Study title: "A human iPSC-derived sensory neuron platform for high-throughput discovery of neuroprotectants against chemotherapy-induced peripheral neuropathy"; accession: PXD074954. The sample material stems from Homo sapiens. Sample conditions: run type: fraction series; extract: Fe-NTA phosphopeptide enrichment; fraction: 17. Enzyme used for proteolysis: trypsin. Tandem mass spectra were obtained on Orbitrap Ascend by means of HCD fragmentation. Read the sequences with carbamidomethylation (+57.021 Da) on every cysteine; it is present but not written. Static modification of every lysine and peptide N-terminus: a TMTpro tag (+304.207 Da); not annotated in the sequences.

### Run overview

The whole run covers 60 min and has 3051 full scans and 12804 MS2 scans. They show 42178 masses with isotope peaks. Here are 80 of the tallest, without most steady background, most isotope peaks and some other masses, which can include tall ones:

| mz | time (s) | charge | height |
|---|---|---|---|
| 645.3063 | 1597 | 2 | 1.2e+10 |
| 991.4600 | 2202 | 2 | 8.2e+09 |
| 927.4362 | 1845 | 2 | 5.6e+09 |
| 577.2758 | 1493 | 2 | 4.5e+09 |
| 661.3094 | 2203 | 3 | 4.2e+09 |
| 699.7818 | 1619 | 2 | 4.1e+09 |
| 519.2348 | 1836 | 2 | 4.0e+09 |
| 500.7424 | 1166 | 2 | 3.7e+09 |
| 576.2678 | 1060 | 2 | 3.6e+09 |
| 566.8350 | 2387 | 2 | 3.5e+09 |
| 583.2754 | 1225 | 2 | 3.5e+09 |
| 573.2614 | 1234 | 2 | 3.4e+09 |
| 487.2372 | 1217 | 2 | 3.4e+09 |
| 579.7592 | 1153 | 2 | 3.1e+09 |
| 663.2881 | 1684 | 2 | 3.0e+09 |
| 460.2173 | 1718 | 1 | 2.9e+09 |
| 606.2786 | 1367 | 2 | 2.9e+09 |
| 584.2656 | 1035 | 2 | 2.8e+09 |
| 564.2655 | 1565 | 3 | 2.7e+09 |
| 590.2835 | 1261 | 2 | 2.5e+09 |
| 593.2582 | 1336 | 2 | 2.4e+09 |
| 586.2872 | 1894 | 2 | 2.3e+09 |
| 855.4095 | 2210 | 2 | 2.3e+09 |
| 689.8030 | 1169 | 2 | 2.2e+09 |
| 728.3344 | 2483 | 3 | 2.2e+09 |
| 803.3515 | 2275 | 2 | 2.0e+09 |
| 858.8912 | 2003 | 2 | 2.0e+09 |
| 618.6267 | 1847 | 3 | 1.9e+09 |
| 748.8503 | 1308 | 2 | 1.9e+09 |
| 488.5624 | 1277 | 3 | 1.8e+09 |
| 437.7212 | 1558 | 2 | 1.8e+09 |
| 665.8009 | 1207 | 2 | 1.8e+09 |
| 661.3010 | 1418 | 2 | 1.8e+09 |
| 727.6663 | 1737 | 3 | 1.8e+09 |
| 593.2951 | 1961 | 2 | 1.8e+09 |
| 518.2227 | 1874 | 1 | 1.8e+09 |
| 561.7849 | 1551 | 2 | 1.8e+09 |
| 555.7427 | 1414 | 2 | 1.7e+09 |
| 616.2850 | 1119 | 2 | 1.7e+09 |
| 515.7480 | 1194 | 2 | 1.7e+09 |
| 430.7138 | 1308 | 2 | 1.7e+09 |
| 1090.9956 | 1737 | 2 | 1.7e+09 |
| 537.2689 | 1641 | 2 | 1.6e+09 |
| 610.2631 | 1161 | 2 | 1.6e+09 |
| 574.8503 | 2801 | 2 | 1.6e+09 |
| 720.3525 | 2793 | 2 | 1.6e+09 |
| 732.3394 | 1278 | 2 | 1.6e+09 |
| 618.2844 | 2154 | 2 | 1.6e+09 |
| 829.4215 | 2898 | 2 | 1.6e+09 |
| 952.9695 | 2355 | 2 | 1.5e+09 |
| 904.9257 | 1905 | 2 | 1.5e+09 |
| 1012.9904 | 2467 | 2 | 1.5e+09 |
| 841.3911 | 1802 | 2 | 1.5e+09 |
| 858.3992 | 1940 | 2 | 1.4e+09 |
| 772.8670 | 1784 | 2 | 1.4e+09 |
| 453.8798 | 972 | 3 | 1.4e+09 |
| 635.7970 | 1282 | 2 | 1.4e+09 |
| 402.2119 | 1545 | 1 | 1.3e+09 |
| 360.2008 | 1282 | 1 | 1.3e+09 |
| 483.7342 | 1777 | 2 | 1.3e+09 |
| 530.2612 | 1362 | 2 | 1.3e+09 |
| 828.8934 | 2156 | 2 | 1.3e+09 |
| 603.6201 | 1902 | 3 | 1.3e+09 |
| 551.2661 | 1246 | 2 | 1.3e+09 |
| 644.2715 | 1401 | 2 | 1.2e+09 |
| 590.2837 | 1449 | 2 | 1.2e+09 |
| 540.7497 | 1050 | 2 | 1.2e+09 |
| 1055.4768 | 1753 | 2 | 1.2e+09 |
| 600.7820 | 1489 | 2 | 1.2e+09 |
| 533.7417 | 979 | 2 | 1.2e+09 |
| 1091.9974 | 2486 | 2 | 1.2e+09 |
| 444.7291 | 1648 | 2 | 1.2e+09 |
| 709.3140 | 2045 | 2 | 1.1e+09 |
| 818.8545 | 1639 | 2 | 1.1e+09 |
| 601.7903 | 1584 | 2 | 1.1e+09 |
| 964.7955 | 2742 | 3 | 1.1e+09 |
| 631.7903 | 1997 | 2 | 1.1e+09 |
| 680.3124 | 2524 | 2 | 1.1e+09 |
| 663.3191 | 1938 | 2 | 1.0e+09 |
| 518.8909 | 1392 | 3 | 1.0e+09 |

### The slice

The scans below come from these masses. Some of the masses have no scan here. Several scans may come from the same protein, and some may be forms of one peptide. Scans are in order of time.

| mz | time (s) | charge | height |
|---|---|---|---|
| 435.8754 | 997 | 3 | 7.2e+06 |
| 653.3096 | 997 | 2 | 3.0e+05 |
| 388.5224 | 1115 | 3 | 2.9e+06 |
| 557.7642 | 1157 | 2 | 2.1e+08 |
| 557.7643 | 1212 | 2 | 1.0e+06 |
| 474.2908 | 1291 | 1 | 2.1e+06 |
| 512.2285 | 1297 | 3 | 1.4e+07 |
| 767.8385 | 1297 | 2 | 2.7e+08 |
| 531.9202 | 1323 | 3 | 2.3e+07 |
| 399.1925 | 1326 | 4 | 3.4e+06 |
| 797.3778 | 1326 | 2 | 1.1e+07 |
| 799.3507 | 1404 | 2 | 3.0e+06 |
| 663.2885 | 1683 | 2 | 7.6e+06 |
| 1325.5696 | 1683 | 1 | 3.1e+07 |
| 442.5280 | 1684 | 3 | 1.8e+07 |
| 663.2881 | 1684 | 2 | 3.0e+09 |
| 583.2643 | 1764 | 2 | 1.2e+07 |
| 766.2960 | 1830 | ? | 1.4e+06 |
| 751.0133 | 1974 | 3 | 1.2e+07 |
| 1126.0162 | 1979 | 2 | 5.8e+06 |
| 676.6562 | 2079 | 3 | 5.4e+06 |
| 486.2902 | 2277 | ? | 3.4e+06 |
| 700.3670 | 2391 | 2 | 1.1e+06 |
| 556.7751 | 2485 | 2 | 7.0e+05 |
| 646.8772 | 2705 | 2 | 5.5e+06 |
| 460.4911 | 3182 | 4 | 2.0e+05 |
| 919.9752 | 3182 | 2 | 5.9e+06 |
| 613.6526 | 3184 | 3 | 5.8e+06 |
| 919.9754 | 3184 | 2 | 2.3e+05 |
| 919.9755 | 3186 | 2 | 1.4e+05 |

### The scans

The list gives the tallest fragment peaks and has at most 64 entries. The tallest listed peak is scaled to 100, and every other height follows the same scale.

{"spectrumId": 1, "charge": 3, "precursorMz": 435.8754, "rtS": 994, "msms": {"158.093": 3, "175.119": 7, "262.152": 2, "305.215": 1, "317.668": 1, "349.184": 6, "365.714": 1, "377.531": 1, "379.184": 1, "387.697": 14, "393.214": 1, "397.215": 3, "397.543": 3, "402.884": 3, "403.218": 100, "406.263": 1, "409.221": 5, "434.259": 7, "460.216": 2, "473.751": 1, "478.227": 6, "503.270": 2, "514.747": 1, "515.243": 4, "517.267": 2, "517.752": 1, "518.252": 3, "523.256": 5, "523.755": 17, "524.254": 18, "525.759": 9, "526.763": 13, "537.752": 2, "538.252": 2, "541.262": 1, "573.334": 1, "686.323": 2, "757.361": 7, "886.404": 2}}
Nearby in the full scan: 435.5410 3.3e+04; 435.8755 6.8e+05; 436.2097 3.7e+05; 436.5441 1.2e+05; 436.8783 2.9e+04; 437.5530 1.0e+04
Likeliest peptide: EAS(+79.97)RESSR
Match probability: 0.99
Source protein: CLIP-associating protein 2 (CLASP2, O75122)
Interpreted peaks: y1 at 175.119, y2 at 262.152, y3 at 349.184, y4 at 478.227, y5++ at 317.668, b1 at 434.259, y1-NH3 at 158.093, y4-H2O at 460.216, y7-H3PO4++ at 387.697, b4-H3PO4++ at 365.714, b6-H3PO4++ at 473.751, b7-H3PO4++ at 517.267, a1 at 406.263, precursor-H3PO4+++ at 403.218, whole tag at 305.215

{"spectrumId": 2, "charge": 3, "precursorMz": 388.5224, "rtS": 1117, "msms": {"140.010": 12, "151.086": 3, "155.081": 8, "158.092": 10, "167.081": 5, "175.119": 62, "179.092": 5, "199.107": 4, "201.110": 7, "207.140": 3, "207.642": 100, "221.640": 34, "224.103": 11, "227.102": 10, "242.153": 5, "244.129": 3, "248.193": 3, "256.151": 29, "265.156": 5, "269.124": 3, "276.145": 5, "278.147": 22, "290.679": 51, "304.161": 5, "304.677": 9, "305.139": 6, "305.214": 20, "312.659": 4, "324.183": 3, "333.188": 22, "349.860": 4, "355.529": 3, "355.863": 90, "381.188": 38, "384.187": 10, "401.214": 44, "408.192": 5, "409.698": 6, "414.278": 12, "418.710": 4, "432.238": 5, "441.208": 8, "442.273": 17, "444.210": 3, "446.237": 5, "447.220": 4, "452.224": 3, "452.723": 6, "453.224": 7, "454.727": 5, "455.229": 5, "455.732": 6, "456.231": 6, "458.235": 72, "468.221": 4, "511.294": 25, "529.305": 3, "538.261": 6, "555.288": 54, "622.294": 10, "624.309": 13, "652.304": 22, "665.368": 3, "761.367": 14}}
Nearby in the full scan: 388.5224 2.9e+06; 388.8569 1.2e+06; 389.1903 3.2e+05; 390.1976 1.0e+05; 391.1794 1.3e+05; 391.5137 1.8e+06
Likeliest peptide: HS(+79.97)PGPER
Match probability: 0.99
Source protein: CAP-Gly domain-containing linker protein 2 (CLIP2, Q9UDT6)
Interpreted peaks: y1 at 175.119, y2 at 304.161, y3 at 401.214, y3++ at 201.110, y4 at 458.235, y5 at 555.288, y5++ at 278.147, b1 at 442.273, b1++ at 221.640, b2++ at 305.139, y1-NH3 at 158.092, y3-NH3 at 384.187, y4-NH3 at 441.208, y5-NH3 at 538.261, y6-H3PO4 at 624.309, y6-H3PO4++ at 312.659, b2-H3PO4 at 511.294, b2-H3PO4++ at 256.151, b3-H3PO4++ at 304.677, b4-H3PO4 at 665.368, b4-H3PO4++ at 333.188, b6-H3PO4++ at 446.237, a1 at 414.278, precursor-H3PO4+++ at 355.863, internal PG at 155.081, internal PE-CO at 199.107, internal PE at 227.102, whole tag at 305.214

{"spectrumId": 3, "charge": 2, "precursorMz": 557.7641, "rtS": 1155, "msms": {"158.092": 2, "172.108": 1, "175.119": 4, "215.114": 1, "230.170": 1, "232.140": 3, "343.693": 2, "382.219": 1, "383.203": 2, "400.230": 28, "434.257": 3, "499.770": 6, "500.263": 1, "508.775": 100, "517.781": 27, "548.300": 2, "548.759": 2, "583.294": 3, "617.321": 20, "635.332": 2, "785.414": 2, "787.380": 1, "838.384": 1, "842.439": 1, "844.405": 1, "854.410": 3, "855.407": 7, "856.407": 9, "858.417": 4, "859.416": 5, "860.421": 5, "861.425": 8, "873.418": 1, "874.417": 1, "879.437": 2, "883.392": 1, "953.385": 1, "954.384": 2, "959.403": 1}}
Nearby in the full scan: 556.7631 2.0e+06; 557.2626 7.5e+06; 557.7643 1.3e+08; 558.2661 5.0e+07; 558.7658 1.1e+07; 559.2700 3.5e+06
Likeliest peptide: ENS(+79.97)PAGR
Match probability: 0.99
Source protein: Major facilitator superfamily domain-containing protein 6 (MFSD6, Q6ZSS7)
Interpreted peaks: y1 at 175.119, y2 at 232.140, y4 at 400.230, b1 at 434.257, b2 at 548.300, b5 at 883.392, y1-NH3 at 158.092, y2-NH3 at 215.114, y4-H2O at 382.219, y4-NH3 at 383.203, y6-H3PO4 at 583.294, b3-H3PO4 at 617.321, b5-H3PO4 at 785.414, b6-H3PO4 at 842.439, precursor-H3PO4++ at 508.775, precursor-H2O++ at 548.759

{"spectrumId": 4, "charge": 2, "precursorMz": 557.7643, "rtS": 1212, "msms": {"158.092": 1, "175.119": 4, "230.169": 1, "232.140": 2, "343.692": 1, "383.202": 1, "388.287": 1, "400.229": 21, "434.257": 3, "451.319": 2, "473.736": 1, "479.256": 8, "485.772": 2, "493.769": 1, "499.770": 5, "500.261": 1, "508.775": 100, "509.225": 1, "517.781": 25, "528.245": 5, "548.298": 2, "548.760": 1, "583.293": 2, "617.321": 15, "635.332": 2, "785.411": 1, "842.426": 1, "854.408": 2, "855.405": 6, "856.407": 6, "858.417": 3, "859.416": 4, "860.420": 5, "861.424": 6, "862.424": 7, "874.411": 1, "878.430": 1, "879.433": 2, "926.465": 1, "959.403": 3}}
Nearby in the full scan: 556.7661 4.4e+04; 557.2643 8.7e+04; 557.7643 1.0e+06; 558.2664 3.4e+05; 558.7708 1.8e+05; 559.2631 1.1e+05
Same precursor as scan 3. The peaks in common include that scan's b1, b2, y1, y2 and y4.
Likeliest peptide: ENS(+79.97)PAGR
Match probability: 0.99
Source protein: Major facilitator superfamily domain-containing protein 6 (MFSD6, Q6ZSS7)
Interpreted peaks: y1 at 175.119, y2 at 232.140, y4 at 400.229, b1 at 434.257, b2 at 548.298, y1-NH3 at 158.092, y4-NH3 at 383.202, y6-H3PO4 at 583.293, b3-H3PO4 at 617.321, b5-H3PO4 at 785.411, b6-H3PO4 at 842.426, precursor-H3PO4++ at 508.775, precursor-H2O++ at 548.760

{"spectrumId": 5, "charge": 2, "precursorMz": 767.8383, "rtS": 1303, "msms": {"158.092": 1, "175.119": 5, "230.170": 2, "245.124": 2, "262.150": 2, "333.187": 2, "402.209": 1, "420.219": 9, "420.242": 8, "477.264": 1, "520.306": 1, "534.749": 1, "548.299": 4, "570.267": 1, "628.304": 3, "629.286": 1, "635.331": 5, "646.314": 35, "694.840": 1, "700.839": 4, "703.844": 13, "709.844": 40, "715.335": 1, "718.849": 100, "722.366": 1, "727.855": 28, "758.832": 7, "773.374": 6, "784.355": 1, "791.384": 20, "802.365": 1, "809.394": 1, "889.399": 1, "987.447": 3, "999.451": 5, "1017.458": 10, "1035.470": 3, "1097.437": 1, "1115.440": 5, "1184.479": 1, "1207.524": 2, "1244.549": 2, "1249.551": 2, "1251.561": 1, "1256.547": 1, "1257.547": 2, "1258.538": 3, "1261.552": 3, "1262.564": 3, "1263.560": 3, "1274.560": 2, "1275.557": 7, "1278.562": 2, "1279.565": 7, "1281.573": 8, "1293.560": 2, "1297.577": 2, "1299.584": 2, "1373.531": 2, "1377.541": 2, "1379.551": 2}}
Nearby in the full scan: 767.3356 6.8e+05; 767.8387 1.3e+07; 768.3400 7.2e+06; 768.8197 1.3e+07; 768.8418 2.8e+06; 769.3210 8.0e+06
Likeliest peptide: DGASSS(+79.97)PESASR
Match probability: 0.99
Source protein: Transcription cofactor vestigial-like protein 4 (VGLL4, Q14135)
Interpreted peaks: y1 at 175.119, y2 at 262.150, y3 at 333.187, y4 at 420.219, y6 at 646.314, b1 at 420.242, b2 at 477.264, b3 at 548.299, b4 at 635.331, b5 at 722.366, y1-NH3 at 158.092, y2-NH3 at 245.124, y4-H2O at 402.209, y6-H2O at 628.304, y6-NH3 at 629.286, y7-H3PO4 at 715.335, y8-H3PO4 at 802.365, y9-H3PO4 at 889.399, y11-H3PO4 at 1017.458, b6-H3PO4 at 791.384, b8-H2O at 1097.437, b9-H2O at 1184.479, a3 at 520.306, precursor-H3PO4++ at 718.849, precursor-H2O++ at 758.832

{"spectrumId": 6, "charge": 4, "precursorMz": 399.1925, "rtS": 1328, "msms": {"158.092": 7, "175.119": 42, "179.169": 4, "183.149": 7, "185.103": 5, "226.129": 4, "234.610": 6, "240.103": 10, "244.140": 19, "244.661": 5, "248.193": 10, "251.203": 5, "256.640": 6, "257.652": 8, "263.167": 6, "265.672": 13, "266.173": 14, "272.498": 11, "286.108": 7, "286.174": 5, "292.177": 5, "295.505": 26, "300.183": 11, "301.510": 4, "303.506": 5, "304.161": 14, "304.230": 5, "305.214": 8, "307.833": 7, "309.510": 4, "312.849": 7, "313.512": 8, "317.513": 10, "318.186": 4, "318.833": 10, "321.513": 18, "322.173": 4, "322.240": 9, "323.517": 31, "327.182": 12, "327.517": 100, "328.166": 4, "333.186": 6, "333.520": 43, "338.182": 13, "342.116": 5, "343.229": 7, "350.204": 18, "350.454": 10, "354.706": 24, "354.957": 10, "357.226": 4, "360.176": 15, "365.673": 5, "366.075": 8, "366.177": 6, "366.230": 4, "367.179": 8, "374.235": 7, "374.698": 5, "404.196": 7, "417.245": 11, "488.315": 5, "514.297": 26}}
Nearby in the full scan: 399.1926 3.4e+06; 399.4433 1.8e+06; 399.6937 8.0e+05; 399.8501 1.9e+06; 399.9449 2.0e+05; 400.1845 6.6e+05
Likeliest peptide: ERS(+79.97)RS(+79.97)PIER
Match probability: 0.95
Source protein: Transcription cofactor vestigial-like protein 4 (VGLL4, Q14135)
Interpreted peaks: y1 at 175.119, y2 at 304.161, y3 at 417.245, y4 at 514.297, y4++ at 257.652, y1-NH3 at 158.092, precursor-H3PO4++++ at 374.698, whole tag at 305.214

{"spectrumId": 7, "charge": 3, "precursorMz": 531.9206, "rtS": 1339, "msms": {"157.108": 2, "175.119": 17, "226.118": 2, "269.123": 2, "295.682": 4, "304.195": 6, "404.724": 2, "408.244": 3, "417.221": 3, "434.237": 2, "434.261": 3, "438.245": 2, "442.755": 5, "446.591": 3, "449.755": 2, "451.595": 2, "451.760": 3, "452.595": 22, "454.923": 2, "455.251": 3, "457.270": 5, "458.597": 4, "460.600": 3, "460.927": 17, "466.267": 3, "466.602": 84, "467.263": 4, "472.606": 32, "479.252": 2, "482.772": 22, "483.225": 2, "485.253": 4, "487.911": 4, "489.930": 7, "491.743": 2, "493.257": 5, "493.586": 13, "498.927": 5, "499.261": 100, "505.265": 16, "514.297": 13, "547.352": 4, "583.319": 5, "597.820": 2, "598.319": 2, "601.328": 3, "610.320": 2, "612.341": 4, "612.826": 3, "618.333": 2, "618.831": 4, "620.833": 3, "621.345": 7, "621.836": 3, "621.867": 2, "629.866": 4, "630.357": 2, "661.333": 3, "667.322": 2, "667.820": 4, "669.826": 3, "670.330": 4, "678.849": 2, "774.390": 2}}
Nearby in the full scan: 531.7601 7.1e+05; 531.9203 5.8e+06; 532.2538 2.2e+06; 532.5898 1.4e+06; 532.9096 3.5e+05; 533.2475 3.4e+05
Likeliest peptide: ERS(+79.97)RS(+79.97)PIER
Match probability: 0.99
Source protein: Transcription cofactor vestigial-like protein 4 (VGLL4, Q14135)
Interpreted peaks: y1 at 175.119, y4 at 514.297, b1 at 434.261, b2++ at 295.682, y1-H2O at 157.108, y5-H3PO4 at 583.319, b4-H3PO4++ at 408.244, b5-H3PO4++ at 491.743, b8-H3PO4++ at 661.333, precursor-H3PO4+++ at 499.261

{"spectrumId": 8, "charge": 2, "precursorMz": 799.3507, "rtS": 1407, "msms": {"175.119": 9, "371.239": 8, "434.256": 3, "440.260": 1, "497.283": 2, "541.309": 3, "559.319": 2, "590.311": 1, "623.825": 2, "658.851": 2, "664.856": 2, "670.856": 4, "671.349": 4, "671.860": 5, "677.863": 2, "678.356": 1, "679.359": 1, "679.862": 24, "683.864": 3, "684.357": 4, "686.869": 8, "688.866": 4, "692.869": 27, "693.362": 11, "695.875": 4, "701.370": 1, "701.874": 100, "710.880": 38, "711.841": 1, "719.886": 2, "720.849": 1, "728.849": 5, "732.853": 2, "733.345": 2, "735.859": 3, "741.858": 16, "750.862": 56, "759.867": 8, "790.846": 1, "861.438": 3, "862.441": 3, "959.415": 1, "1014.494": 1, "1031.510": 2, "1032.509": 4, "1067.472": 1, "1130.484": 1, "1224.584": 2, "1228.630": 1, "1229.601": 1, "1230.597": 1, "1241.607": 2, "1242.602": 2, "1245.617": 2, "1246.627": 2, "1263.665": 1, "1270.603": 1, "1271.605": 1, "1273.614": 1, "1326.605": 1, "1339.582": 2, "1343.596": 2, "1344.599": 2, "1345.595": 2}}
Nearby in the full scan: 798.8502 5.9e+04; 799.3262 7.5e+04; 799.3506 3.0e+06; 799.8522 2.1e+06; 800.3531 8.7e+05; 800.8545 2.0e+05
Likeliest peptide: ES(+79.97)SRDTS(+79.97)PVR
Match probability: 0.50
Could also be: ESS(+79.97)RDTS(+79.97)PVR, probability 0.35
The fragments leave the site open.
Source protein: CLIP-associating protein 2 (CLASP2, O75122)
Interpreted peaks (first sequence): y1 at 175.119, y3 at 371.239, b1 at 434.256, b5 at 959.415, y4-H3PO4 at 440.260, y5-H3PO4 at 541.309, b3-H3PO4 at 590.311, b5-H3PO4 at 861.438, precursor-NH3++ at 790.846, b5-H3PO4 13C at 862.441

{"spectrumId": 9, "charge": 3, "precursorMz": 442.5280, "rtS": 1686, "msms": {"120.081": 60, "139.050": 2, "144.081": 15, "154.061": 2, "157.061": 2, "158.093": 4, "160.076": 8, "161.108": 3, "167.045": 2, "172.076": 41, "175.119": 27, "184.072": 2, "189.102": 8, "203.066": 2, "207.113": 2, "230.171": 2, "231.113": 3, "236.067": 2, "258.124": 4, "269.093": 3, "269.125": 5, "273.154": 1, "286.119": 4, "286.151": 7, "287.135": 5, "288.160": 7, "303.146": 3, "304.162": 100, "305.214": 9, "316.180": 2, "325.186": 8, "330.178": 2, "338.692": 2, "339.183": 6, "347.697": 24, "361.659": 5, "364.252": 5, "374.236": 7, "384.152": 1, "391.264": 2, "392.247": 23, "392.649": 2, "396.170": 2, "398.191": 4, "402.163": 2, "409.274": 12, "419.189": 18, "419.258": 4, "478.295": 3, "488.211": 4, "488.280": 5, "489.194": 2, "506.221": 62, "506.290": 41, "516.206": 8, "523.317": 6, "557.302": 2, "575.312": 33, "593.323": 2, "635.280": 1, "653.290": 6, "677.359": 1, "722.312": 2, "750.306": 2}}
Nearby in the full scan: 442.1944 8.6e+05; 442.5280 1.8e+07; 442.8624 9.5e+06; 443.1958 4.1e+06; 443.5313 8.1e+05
Likeliest peptide: SNS(+79.97)FSDER
Match probability: 0.99
Source protein: Neuroblast differentiation-associated protein AHNAK (AHNAK, Q09666)
Interpreted peaks: y1 at 175.119, y2 at 304.162, y3 at 419.189, y4 at 506.221, y5 at 653.290, b1 at 392.247, b2 at 506.290, y1-NH3 at 158.093, y2-H2O at 286.151, y2-NH3 at 287.135, y3-NH3 at 402.163, y4-H2O at 488.211, y4-NH3 at 489.194, y5-H2O at 635.280, y6-H3PO4 at 722.312, y6-H3PO4++ at 361.659, b2-H2O at 488.280, b3-H3PO4 at 575.312, a1 at 364.252, a2 at 478.295, internal SD at 203.066, imm F at 120.081, whole tag at 305.214

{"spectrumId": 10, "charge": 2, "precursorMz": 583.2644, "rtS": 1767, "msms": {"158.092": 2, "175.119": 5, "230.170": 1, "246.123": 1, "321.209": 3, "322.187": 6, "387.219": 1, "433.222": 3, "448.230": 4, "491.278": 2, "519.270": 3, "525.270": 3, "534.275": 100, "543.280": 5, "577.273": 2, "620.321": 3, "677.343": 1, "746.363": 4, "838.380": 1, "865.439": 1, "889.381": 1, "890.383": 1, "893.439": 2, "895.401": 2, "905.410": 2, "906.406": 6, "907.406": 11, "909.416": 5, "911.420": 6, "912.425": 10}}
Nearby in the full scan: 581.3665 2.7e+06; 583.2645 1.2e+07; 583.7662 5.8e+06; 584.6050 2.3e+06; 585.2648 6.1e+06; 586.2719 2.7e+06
Likeliest peptide: GEEGS(+79.97)FR
Match probability: 0.99
Source protein: Unconventional myosin-XVIIIa (MYO18A, Q92614)
Interpreted peaks: y1 at 175.119, y2 at 322.187, b2 at 491.278, b3 at 620.321, b4 at 677.343, y1-NH3 at 158.092, y4-H3PO4 at 448.230, y5-H3PO4 at 577.273, b5-H3PO4 at 746.363, b6-H3PO4 at 893.439, precursor-H3PO4++ at 534.275

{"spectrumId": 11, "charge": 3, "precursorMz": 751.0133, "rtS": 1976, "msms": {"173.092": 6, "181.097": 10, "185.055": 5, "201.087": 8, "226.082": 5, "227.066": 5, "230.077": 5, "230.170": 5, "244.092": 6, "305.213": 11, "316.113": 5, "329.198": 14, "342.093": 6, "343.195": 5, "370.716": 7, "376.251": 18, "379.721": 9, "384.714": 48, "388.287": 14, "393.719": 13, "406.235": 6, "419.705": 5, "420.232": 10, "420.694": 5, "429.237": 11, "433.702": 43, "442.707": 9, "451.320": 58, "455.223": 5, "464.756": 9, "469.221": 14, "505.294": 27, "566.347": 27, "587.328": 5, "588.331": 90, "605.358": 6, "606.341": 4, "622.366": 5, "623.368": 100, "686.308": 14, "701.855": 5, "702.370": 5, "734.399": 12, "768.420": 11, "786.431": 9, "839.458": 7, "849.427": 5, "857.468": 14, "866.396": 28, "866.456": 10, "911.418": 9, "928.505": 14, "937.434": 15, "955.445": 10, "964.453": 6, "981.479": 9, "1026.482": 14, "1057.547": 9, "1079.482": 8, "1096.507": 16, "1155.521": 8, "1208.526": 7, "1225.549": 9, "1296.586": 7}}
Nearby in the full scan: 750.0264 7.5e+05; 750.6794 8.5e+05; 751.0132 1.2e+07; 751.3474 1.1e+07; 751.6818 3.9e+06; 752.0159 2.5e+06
Likeliest peptide: AET(+79.97)PTAAEDDNEGDK
Match probability: 0.99
Source protein: Eukaryotic translation initiation factor 5B (EIF5B, O60841)
Interpreted peaks: y1 at 451.320, y2 at 566.347, y3 at 623.368, y5 at 866.456, y6 at 981.479, y7 at 1096.507, y8 at 1225.549, y9 at 1296.586, b1 at 376.251, b2 at 505.294, b3 at 686.308, b6 at 955.445, b7 at 1026.482, b8 at 1155.521, y3-H2O at 605.358, y3-NH3 at 606.341, y4-H2O at 734.399, y5-NH3 at 849.427, y6-NH3 at 964.453, y7-NH3 at 1079.482, y8-NH3 at 1208.526, b3-H3PO4 at 588.331, b5-H3PO4 at 786.431, b5-H2O at 866.396, b6-H3PO4 at 857.468, b6-H2O at 937.434, b7-H3PO4 at 928.505, b8-H3PO4 at 1057.547, internal TA at 173.092, internal AE at 201.087, internal NE-H2O at 226.082, internal DN at 230.077, internal NE at 244.092, internal AED at 316.113, whole tag at 305.213

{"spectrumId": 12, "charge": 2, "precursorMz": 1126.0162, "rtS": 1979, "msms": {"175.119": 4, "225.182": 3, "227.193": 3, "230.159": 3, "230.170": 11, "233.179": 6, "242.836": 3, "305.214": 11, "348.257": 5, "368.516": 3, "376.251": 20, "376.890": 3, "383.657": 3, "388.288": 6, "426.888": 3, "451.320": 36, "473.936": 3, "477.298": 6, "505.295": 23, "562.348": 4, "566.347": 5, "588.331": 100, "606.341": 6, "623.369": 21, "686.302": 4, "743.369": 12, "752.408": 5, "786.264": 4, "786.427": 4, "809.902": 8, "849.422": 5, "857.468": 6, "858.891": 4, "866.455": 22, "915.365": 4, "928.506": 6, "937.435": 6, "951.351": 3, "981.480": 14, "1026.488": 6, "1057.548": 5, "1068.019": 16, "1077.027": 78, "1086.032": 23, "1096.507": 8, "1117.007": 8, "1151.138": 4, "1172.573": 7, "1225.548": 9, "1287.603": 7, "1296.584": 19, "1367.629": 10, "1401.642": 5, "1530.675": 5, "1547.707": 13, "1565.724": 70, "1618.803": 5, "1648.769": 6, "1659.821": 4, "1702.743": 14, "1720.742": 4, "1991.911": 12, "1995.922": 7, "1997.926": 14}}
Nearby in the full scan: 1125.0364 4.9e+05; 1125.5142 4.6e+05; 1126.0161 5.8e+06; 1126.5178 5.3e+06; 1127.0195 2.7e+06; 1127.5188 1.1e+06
Same neutral mass as scan 11, in a different charge state and at about the same time. The peaks in common include scan 11's y1, y2, y3, y5, y6, y7, y8 and y9.
Likeliest peptide: AET(+79.97)PTAAEDDNEGDK
Match probability: 0.98
Source protein: Eukaryotic translation initiation factor 5B (EIF5B, O60841)
Interpreted peaks: y1 at 451.320, y2 at 566.347, y3 at 623.369, y4 at 752.408, y5 at 866.455, y6 at 981.480, y7 at 1096.507, y8 at 1225.548, y9 at 1296.584, y10 at 1367.629, y12 at 1565.724, b1 at 376.251, b2 at 505.295, b3 at 686.302, b7 at 1026.488, y3-NH3 at 606.341, y5-NH3 at 849.422, y12-H2O at 1547.707, y13-H3PO4 at 1648.769, b3-H3PO4 at 588.331, b5-H3PO4 at 786.427, b6-H3PO4 at 857.468, b6-H2O at 937.435, b7-H3PO4 at 928.506, b8-H3PO4 at 1057.548, b9-H3PO4 at 1172.573, b10-H3PO4 at 1287.603, b11-H3PO4 at 1401.642, b12-H3PO4 at 1530.675, b14-H3PO4 at 1702.743, a1 at 348.257, a2 at 477.298, precursor-H3PO4++ at 1077.027, precursor-H2O++ at 1117.007, whole tag at 305.214

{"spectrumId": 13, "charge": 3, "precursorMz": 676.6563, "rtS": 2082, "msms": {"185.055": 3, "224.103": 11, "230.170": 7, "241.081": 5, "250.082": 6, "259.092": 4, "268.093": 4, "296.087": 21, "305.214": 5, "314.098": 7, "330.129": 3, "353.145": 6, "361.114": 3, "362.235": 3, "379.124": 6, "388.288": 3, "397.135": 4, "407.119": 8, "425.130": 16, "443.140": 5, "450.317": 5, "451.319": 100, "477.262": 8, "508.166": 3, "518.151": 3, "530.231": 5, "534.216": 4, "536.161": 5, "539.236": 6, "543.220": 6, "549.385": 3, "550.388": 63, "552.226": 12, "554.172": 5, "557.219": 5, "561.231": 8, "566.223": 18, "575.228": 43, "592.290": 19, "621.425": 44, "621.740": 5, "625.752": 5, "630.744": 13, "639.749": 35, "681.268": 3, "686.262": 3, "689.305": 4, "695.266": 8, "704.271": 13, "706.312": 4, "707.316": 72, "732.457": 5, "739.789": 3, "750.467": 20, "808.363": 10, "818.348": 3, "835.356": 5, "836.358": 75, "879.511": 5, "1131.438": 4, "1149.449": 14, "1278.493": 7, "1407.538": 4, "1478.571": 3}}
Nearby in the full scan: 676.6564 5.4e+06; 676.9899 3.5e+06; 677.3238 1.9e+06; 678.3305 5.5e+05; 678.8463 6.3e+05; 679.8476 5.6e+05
Likeliest peptide: GDDDEES(-18.01)DEEAVK
Match probability: 0.75
Could also be: GDDDEESD(-18.01)EEAVK, probability 0.10
The fragments leave the site open.
Source protein: U4/U6 small nuclear ribonucleoprotein Prp3 (PRPF3, O43395)
Interpreted peaks (first sequence): y1 at 451.319, y2 at 550.388, y3 at 621.425, y4 at 750.467, y5 at 879.511, b1 at 362.235, b2 at 477.262, b3 at 592.290, b4 at 707.316, b5 at 836.358, b8 at 1149.449, b9 at 1278.493, b10 at 1407.538, b11 at 1478.571, y4-H2O at 732.457, b4-H2O at 689.305, b5-H2O at 818.348, b8-H2O at 1131.438, a5 at 808.363, internal S(-18.01)D at 185.055, internal EE-H2O at 241.081, internal EE at 259.092, internal ES(-18.01)D-H2O at 296.087, internal ES(-18.01)D at 314.098, internal EEA at 330.129, internal DEES(-18.01) at 443.140, whole tag at 305.214

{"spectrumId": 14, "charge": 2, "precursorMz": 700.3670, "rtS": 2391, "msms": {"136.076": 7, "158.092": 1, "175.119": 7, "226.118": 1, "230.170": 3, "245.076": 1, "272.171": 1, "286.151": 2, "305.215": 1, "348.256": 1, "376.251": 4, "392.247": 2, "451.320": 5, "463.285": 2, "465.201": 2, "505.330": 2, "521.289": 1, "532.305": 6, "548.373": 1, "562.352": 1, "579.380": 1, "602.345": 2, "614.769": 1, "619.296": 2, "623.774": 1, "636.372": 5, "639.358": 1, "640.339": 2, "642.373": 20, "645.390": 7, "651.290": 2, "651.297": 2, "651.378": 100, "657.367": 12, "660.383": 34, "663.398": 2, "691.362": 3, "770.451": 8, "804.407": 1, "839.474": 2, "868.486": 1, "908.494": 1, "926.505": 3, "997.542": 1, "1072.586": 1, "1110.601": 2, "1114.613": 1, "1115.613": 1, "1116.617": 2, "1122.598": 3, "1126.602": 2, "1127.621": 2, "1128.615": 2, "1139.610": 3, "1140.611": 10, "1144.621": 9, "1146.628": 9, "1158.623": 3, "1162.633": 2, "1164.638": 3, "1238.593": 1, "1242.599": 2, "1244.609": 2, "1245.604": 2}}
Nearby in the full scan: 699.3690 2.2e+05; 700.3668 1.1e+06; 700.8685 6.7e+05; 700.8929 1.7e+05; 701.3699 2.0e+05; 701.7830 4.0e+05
Likeliest peptide: ASS(+79.97)LPGSLQR
Match probability: 0.98
Source protein: CLIP-associating protein 2 (CLASP2, O75122)
Interpreted peaks: y1 at 175.119, y6 at 657.367, y7 at 770.451, b1 at 376.251, b2 at 463.285, y1-NH3 at 158.092, y2-NH3 at 286.151, y6-H2O at 639.358, y6-NH3 at 640.339, y8-H3PO4 at 839.474, y9-H3PO4 at 926.505, b3-H3PO4 at 532.305, b4-H3PO4 at 645.390, a1 at 348.256, precursor-H3PO4++ at 651.378, precursor-H2O++ at 691.362, whole tag at 305.215

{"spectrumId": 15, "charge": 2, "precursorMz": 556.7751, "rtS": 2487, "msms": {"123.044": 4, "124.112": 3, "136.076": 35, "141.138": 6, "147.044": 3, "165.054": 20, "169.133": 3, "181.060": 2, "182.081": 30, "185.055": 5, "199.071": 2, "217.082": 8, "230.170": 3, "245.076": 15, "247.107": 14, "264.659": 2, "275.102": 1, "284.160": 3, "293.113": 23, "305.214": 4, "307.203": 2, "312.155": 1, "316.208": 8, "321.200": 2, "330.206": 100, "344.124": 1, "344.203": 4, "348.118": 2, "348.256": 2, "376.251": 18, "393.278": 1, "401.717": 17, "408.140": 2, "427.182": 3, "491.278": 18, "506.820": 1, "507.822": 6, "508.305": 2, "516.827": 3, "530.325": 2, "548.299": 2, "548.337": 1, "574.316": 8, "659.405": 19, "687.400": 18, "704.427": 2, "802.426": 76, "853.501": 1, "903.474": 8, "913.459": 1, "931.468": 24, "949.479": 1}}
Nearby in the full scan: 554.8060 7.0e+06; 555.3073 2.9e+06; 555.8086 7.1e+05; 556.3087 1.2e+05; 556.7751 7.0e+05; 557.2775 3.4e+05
Likeliest peptide: ADT(-18.01)LDEY
Match probability: 0.90
Source protein: U6 snRNA-associated Sm-like protein LSm1 (LSM1, O15116)
Interpreted peaks: y1 at 182.081, b1 at 376.251, b2 at 491.278, b3 at 574.316, b4 at 687.400, b5 at 802.426, b6 at 931.468, y2-H2O at 293.113, y3-H2O at 408.140, b6-H2O at 913.459, a1 at 348.256, a4 at 659.405, a6 at 903.474, internal DT(-18.01)-H2O at 181.060, internal DT(-18.01) at 199.071, internal DE-CO at 217.082, internal DE at 245.076, internal DT(-18.01)L at 312.155, internal DT(-18.01)LD at 427.182, imm Y at 136.076, whole tag at 305.214

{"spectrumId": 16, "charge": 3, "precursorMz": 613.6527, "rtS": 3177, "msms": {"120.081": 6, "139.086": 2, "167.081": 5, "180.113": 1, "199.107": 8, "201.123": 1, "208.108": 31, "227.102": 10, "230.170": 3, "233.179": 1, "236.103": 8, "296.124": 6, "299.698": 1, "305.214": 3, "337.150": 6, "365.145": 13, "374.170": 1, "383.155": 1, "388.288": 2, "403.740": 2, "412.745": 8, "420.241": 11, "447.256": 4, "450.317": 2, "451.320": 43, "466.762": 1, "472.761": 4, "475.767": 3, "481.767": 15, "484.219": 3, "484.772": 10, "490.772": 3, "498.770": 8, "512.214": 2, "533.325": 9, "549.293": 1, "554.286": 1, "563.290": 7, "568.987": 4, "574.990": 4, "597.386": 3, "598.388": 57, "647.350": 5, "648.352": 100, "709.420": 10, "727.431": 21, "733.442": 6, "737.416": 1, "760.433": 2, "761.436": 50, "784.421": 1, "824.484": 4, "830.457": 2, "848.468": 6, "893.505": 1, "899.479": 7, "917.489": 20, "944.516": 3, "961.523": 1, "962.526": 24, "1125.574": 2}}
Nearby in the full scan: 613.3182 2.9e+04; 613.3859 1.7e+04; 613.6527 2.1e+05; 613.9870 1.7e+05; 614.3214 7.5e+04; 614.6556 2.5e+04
Likeliest peptide: DIDISS(+79.97)PEFK
Match probability: 0.99
Source protein: Neuroblast differentiation-associated protein AHNAK (AHNAK, Q09666)
Interpreted peaks: y1 at 451.320, y2 at 598.388, y2++ at 299.698, y3 at 727.431, y4 at 824.484, y4++ at 412.745, b1 at 420.241, b2 at 533.325, b3 at 648.352, b4 at 761.436, b5 at 848.468, y3-H2O at 709.420, y4-H2O++ at 403.740, y5-H3PO4 at 893.505, y5-H3PO4++ at 447.256, y6-H3PO4++ at 490.772, b5-H2O at 830.457, b6-H3PO4 at 917.489, a4 at 733.442, internal PE-CO at 199.107, internal IS at 201.123, internal PE at 227.102, internal PEF at 374.170, imm F at 120.081, whole tag at 305.214

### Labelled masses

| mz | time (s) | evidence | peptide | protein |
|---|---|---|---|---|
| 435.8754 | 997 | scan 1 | EAS(+79.97)RESSR | CLASP2 |
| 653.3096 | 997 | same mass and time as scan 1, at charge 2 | EAS(+79.97)RESSR | CLASP2 |
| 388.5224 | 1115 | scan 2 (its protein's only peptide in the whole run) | HS(+79.97)PGPER | CLIP2 (rests on one peptide) |
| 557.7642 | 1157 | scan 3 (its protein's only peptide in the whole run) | ENS(+79.97)PAGR | MFSD6 (rests on one peptide) |
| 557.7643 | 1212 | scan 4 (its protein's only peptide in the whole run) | ENS(+79.97)PAGR | MFSD6 (rests on one peptide) |
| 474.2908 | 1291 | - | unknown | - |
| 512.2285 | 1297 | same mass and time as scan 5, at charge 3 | DGASSS(+79.97)PESASR | VGLL4 |
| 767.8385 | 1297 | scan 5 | DGASSS(+79.97)PESASR | VGLL4 |
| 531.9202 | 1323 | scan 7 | ERS(+79.97)RS(+79.97)PIER | VGLL4 |
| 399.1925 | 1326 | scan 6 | ERS(+79.97)RS(+79.97)PIER | VGLL4 |
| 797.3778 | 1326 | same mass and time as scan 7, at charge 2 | ERS(+79.97)RS(+79.97)PIER | VGLL4 |
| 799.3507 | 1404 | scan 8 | ES(+79.97)SRDTS(+79.97)PVR (site uncertain) | CLASP2 |
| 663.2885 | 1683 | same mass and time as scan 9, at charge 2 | SNS(+79.97)FSDER | AHNAK |
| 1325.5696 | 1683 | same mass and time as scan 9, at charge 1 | SNS(+79.97)FSDER | AHNAK |
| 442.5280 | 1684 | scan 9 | SNS(+79.97)FSDER | AHNAK |
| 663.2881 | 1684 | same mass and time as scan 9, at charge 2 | SNS(+79.97)FSDER | AHNAK |
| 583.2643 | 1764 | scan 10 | GEEGS(+79.97)FR | MYO18A |
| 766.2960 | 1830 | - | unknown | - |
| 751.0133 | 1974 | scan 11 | AET(+79.97)PTAAEDDNEGDK | EIF5B |
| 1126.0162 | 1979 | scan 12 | AET(+79.97)PTAAEDDNEGDK | EIF5B |
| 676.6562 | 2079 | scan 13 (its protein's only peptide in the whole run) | GDDDEES(-18.01)DEEAVK (site uncertain) | PRPF3 (rests on one peptide) |
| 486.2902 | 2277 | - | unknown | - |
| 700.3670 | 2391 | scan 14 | ASS(+79.97)LPGSLQR | CLASP2 |
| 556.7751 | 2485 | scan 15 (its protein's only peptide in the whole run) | ADT(-18.01)LDEY | LSM1 (rests on one peptide) |
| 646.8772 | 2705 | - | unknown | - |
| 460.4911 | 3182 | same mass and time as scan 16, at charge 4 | DIDISS(+79.97)PEFK | AHNAK |
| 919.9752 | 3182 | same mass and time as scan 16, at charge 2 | DIDISS(+79.97)PEFK | AHNAK |
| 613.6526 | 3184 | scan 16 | DIDISS(+79.97)PEFK | AHNAK |
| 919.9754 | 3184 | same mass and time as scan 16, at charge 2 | DIDISS(+79.97)PEFK | AHNAK |
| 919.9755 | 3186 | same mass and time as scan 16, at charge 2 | DIDISS(+79.97)PEFK | AHNAK |

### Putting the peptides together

- Scans 1, 8 and 14: 3 peptides of CLIP-associating protein 2 (CLASP2, O75122). These scans cover residues 358-367 and 531-544 of its 1294 residues.
- Scans 5, 6 and 7: 2 peptides of Transcription cofactor vestigial-like protein 4 (VGLL4, Q14135). These scans cover residues 99-107 and 257-268 of its 290 residues.
- Scans 9 and 16: 2 peptides of Neuroblast differentiation-associated protein AHNAK (AHNAK, Q09666). These scans cover residues 172-181 and 5780-5787 of its 5890 residues.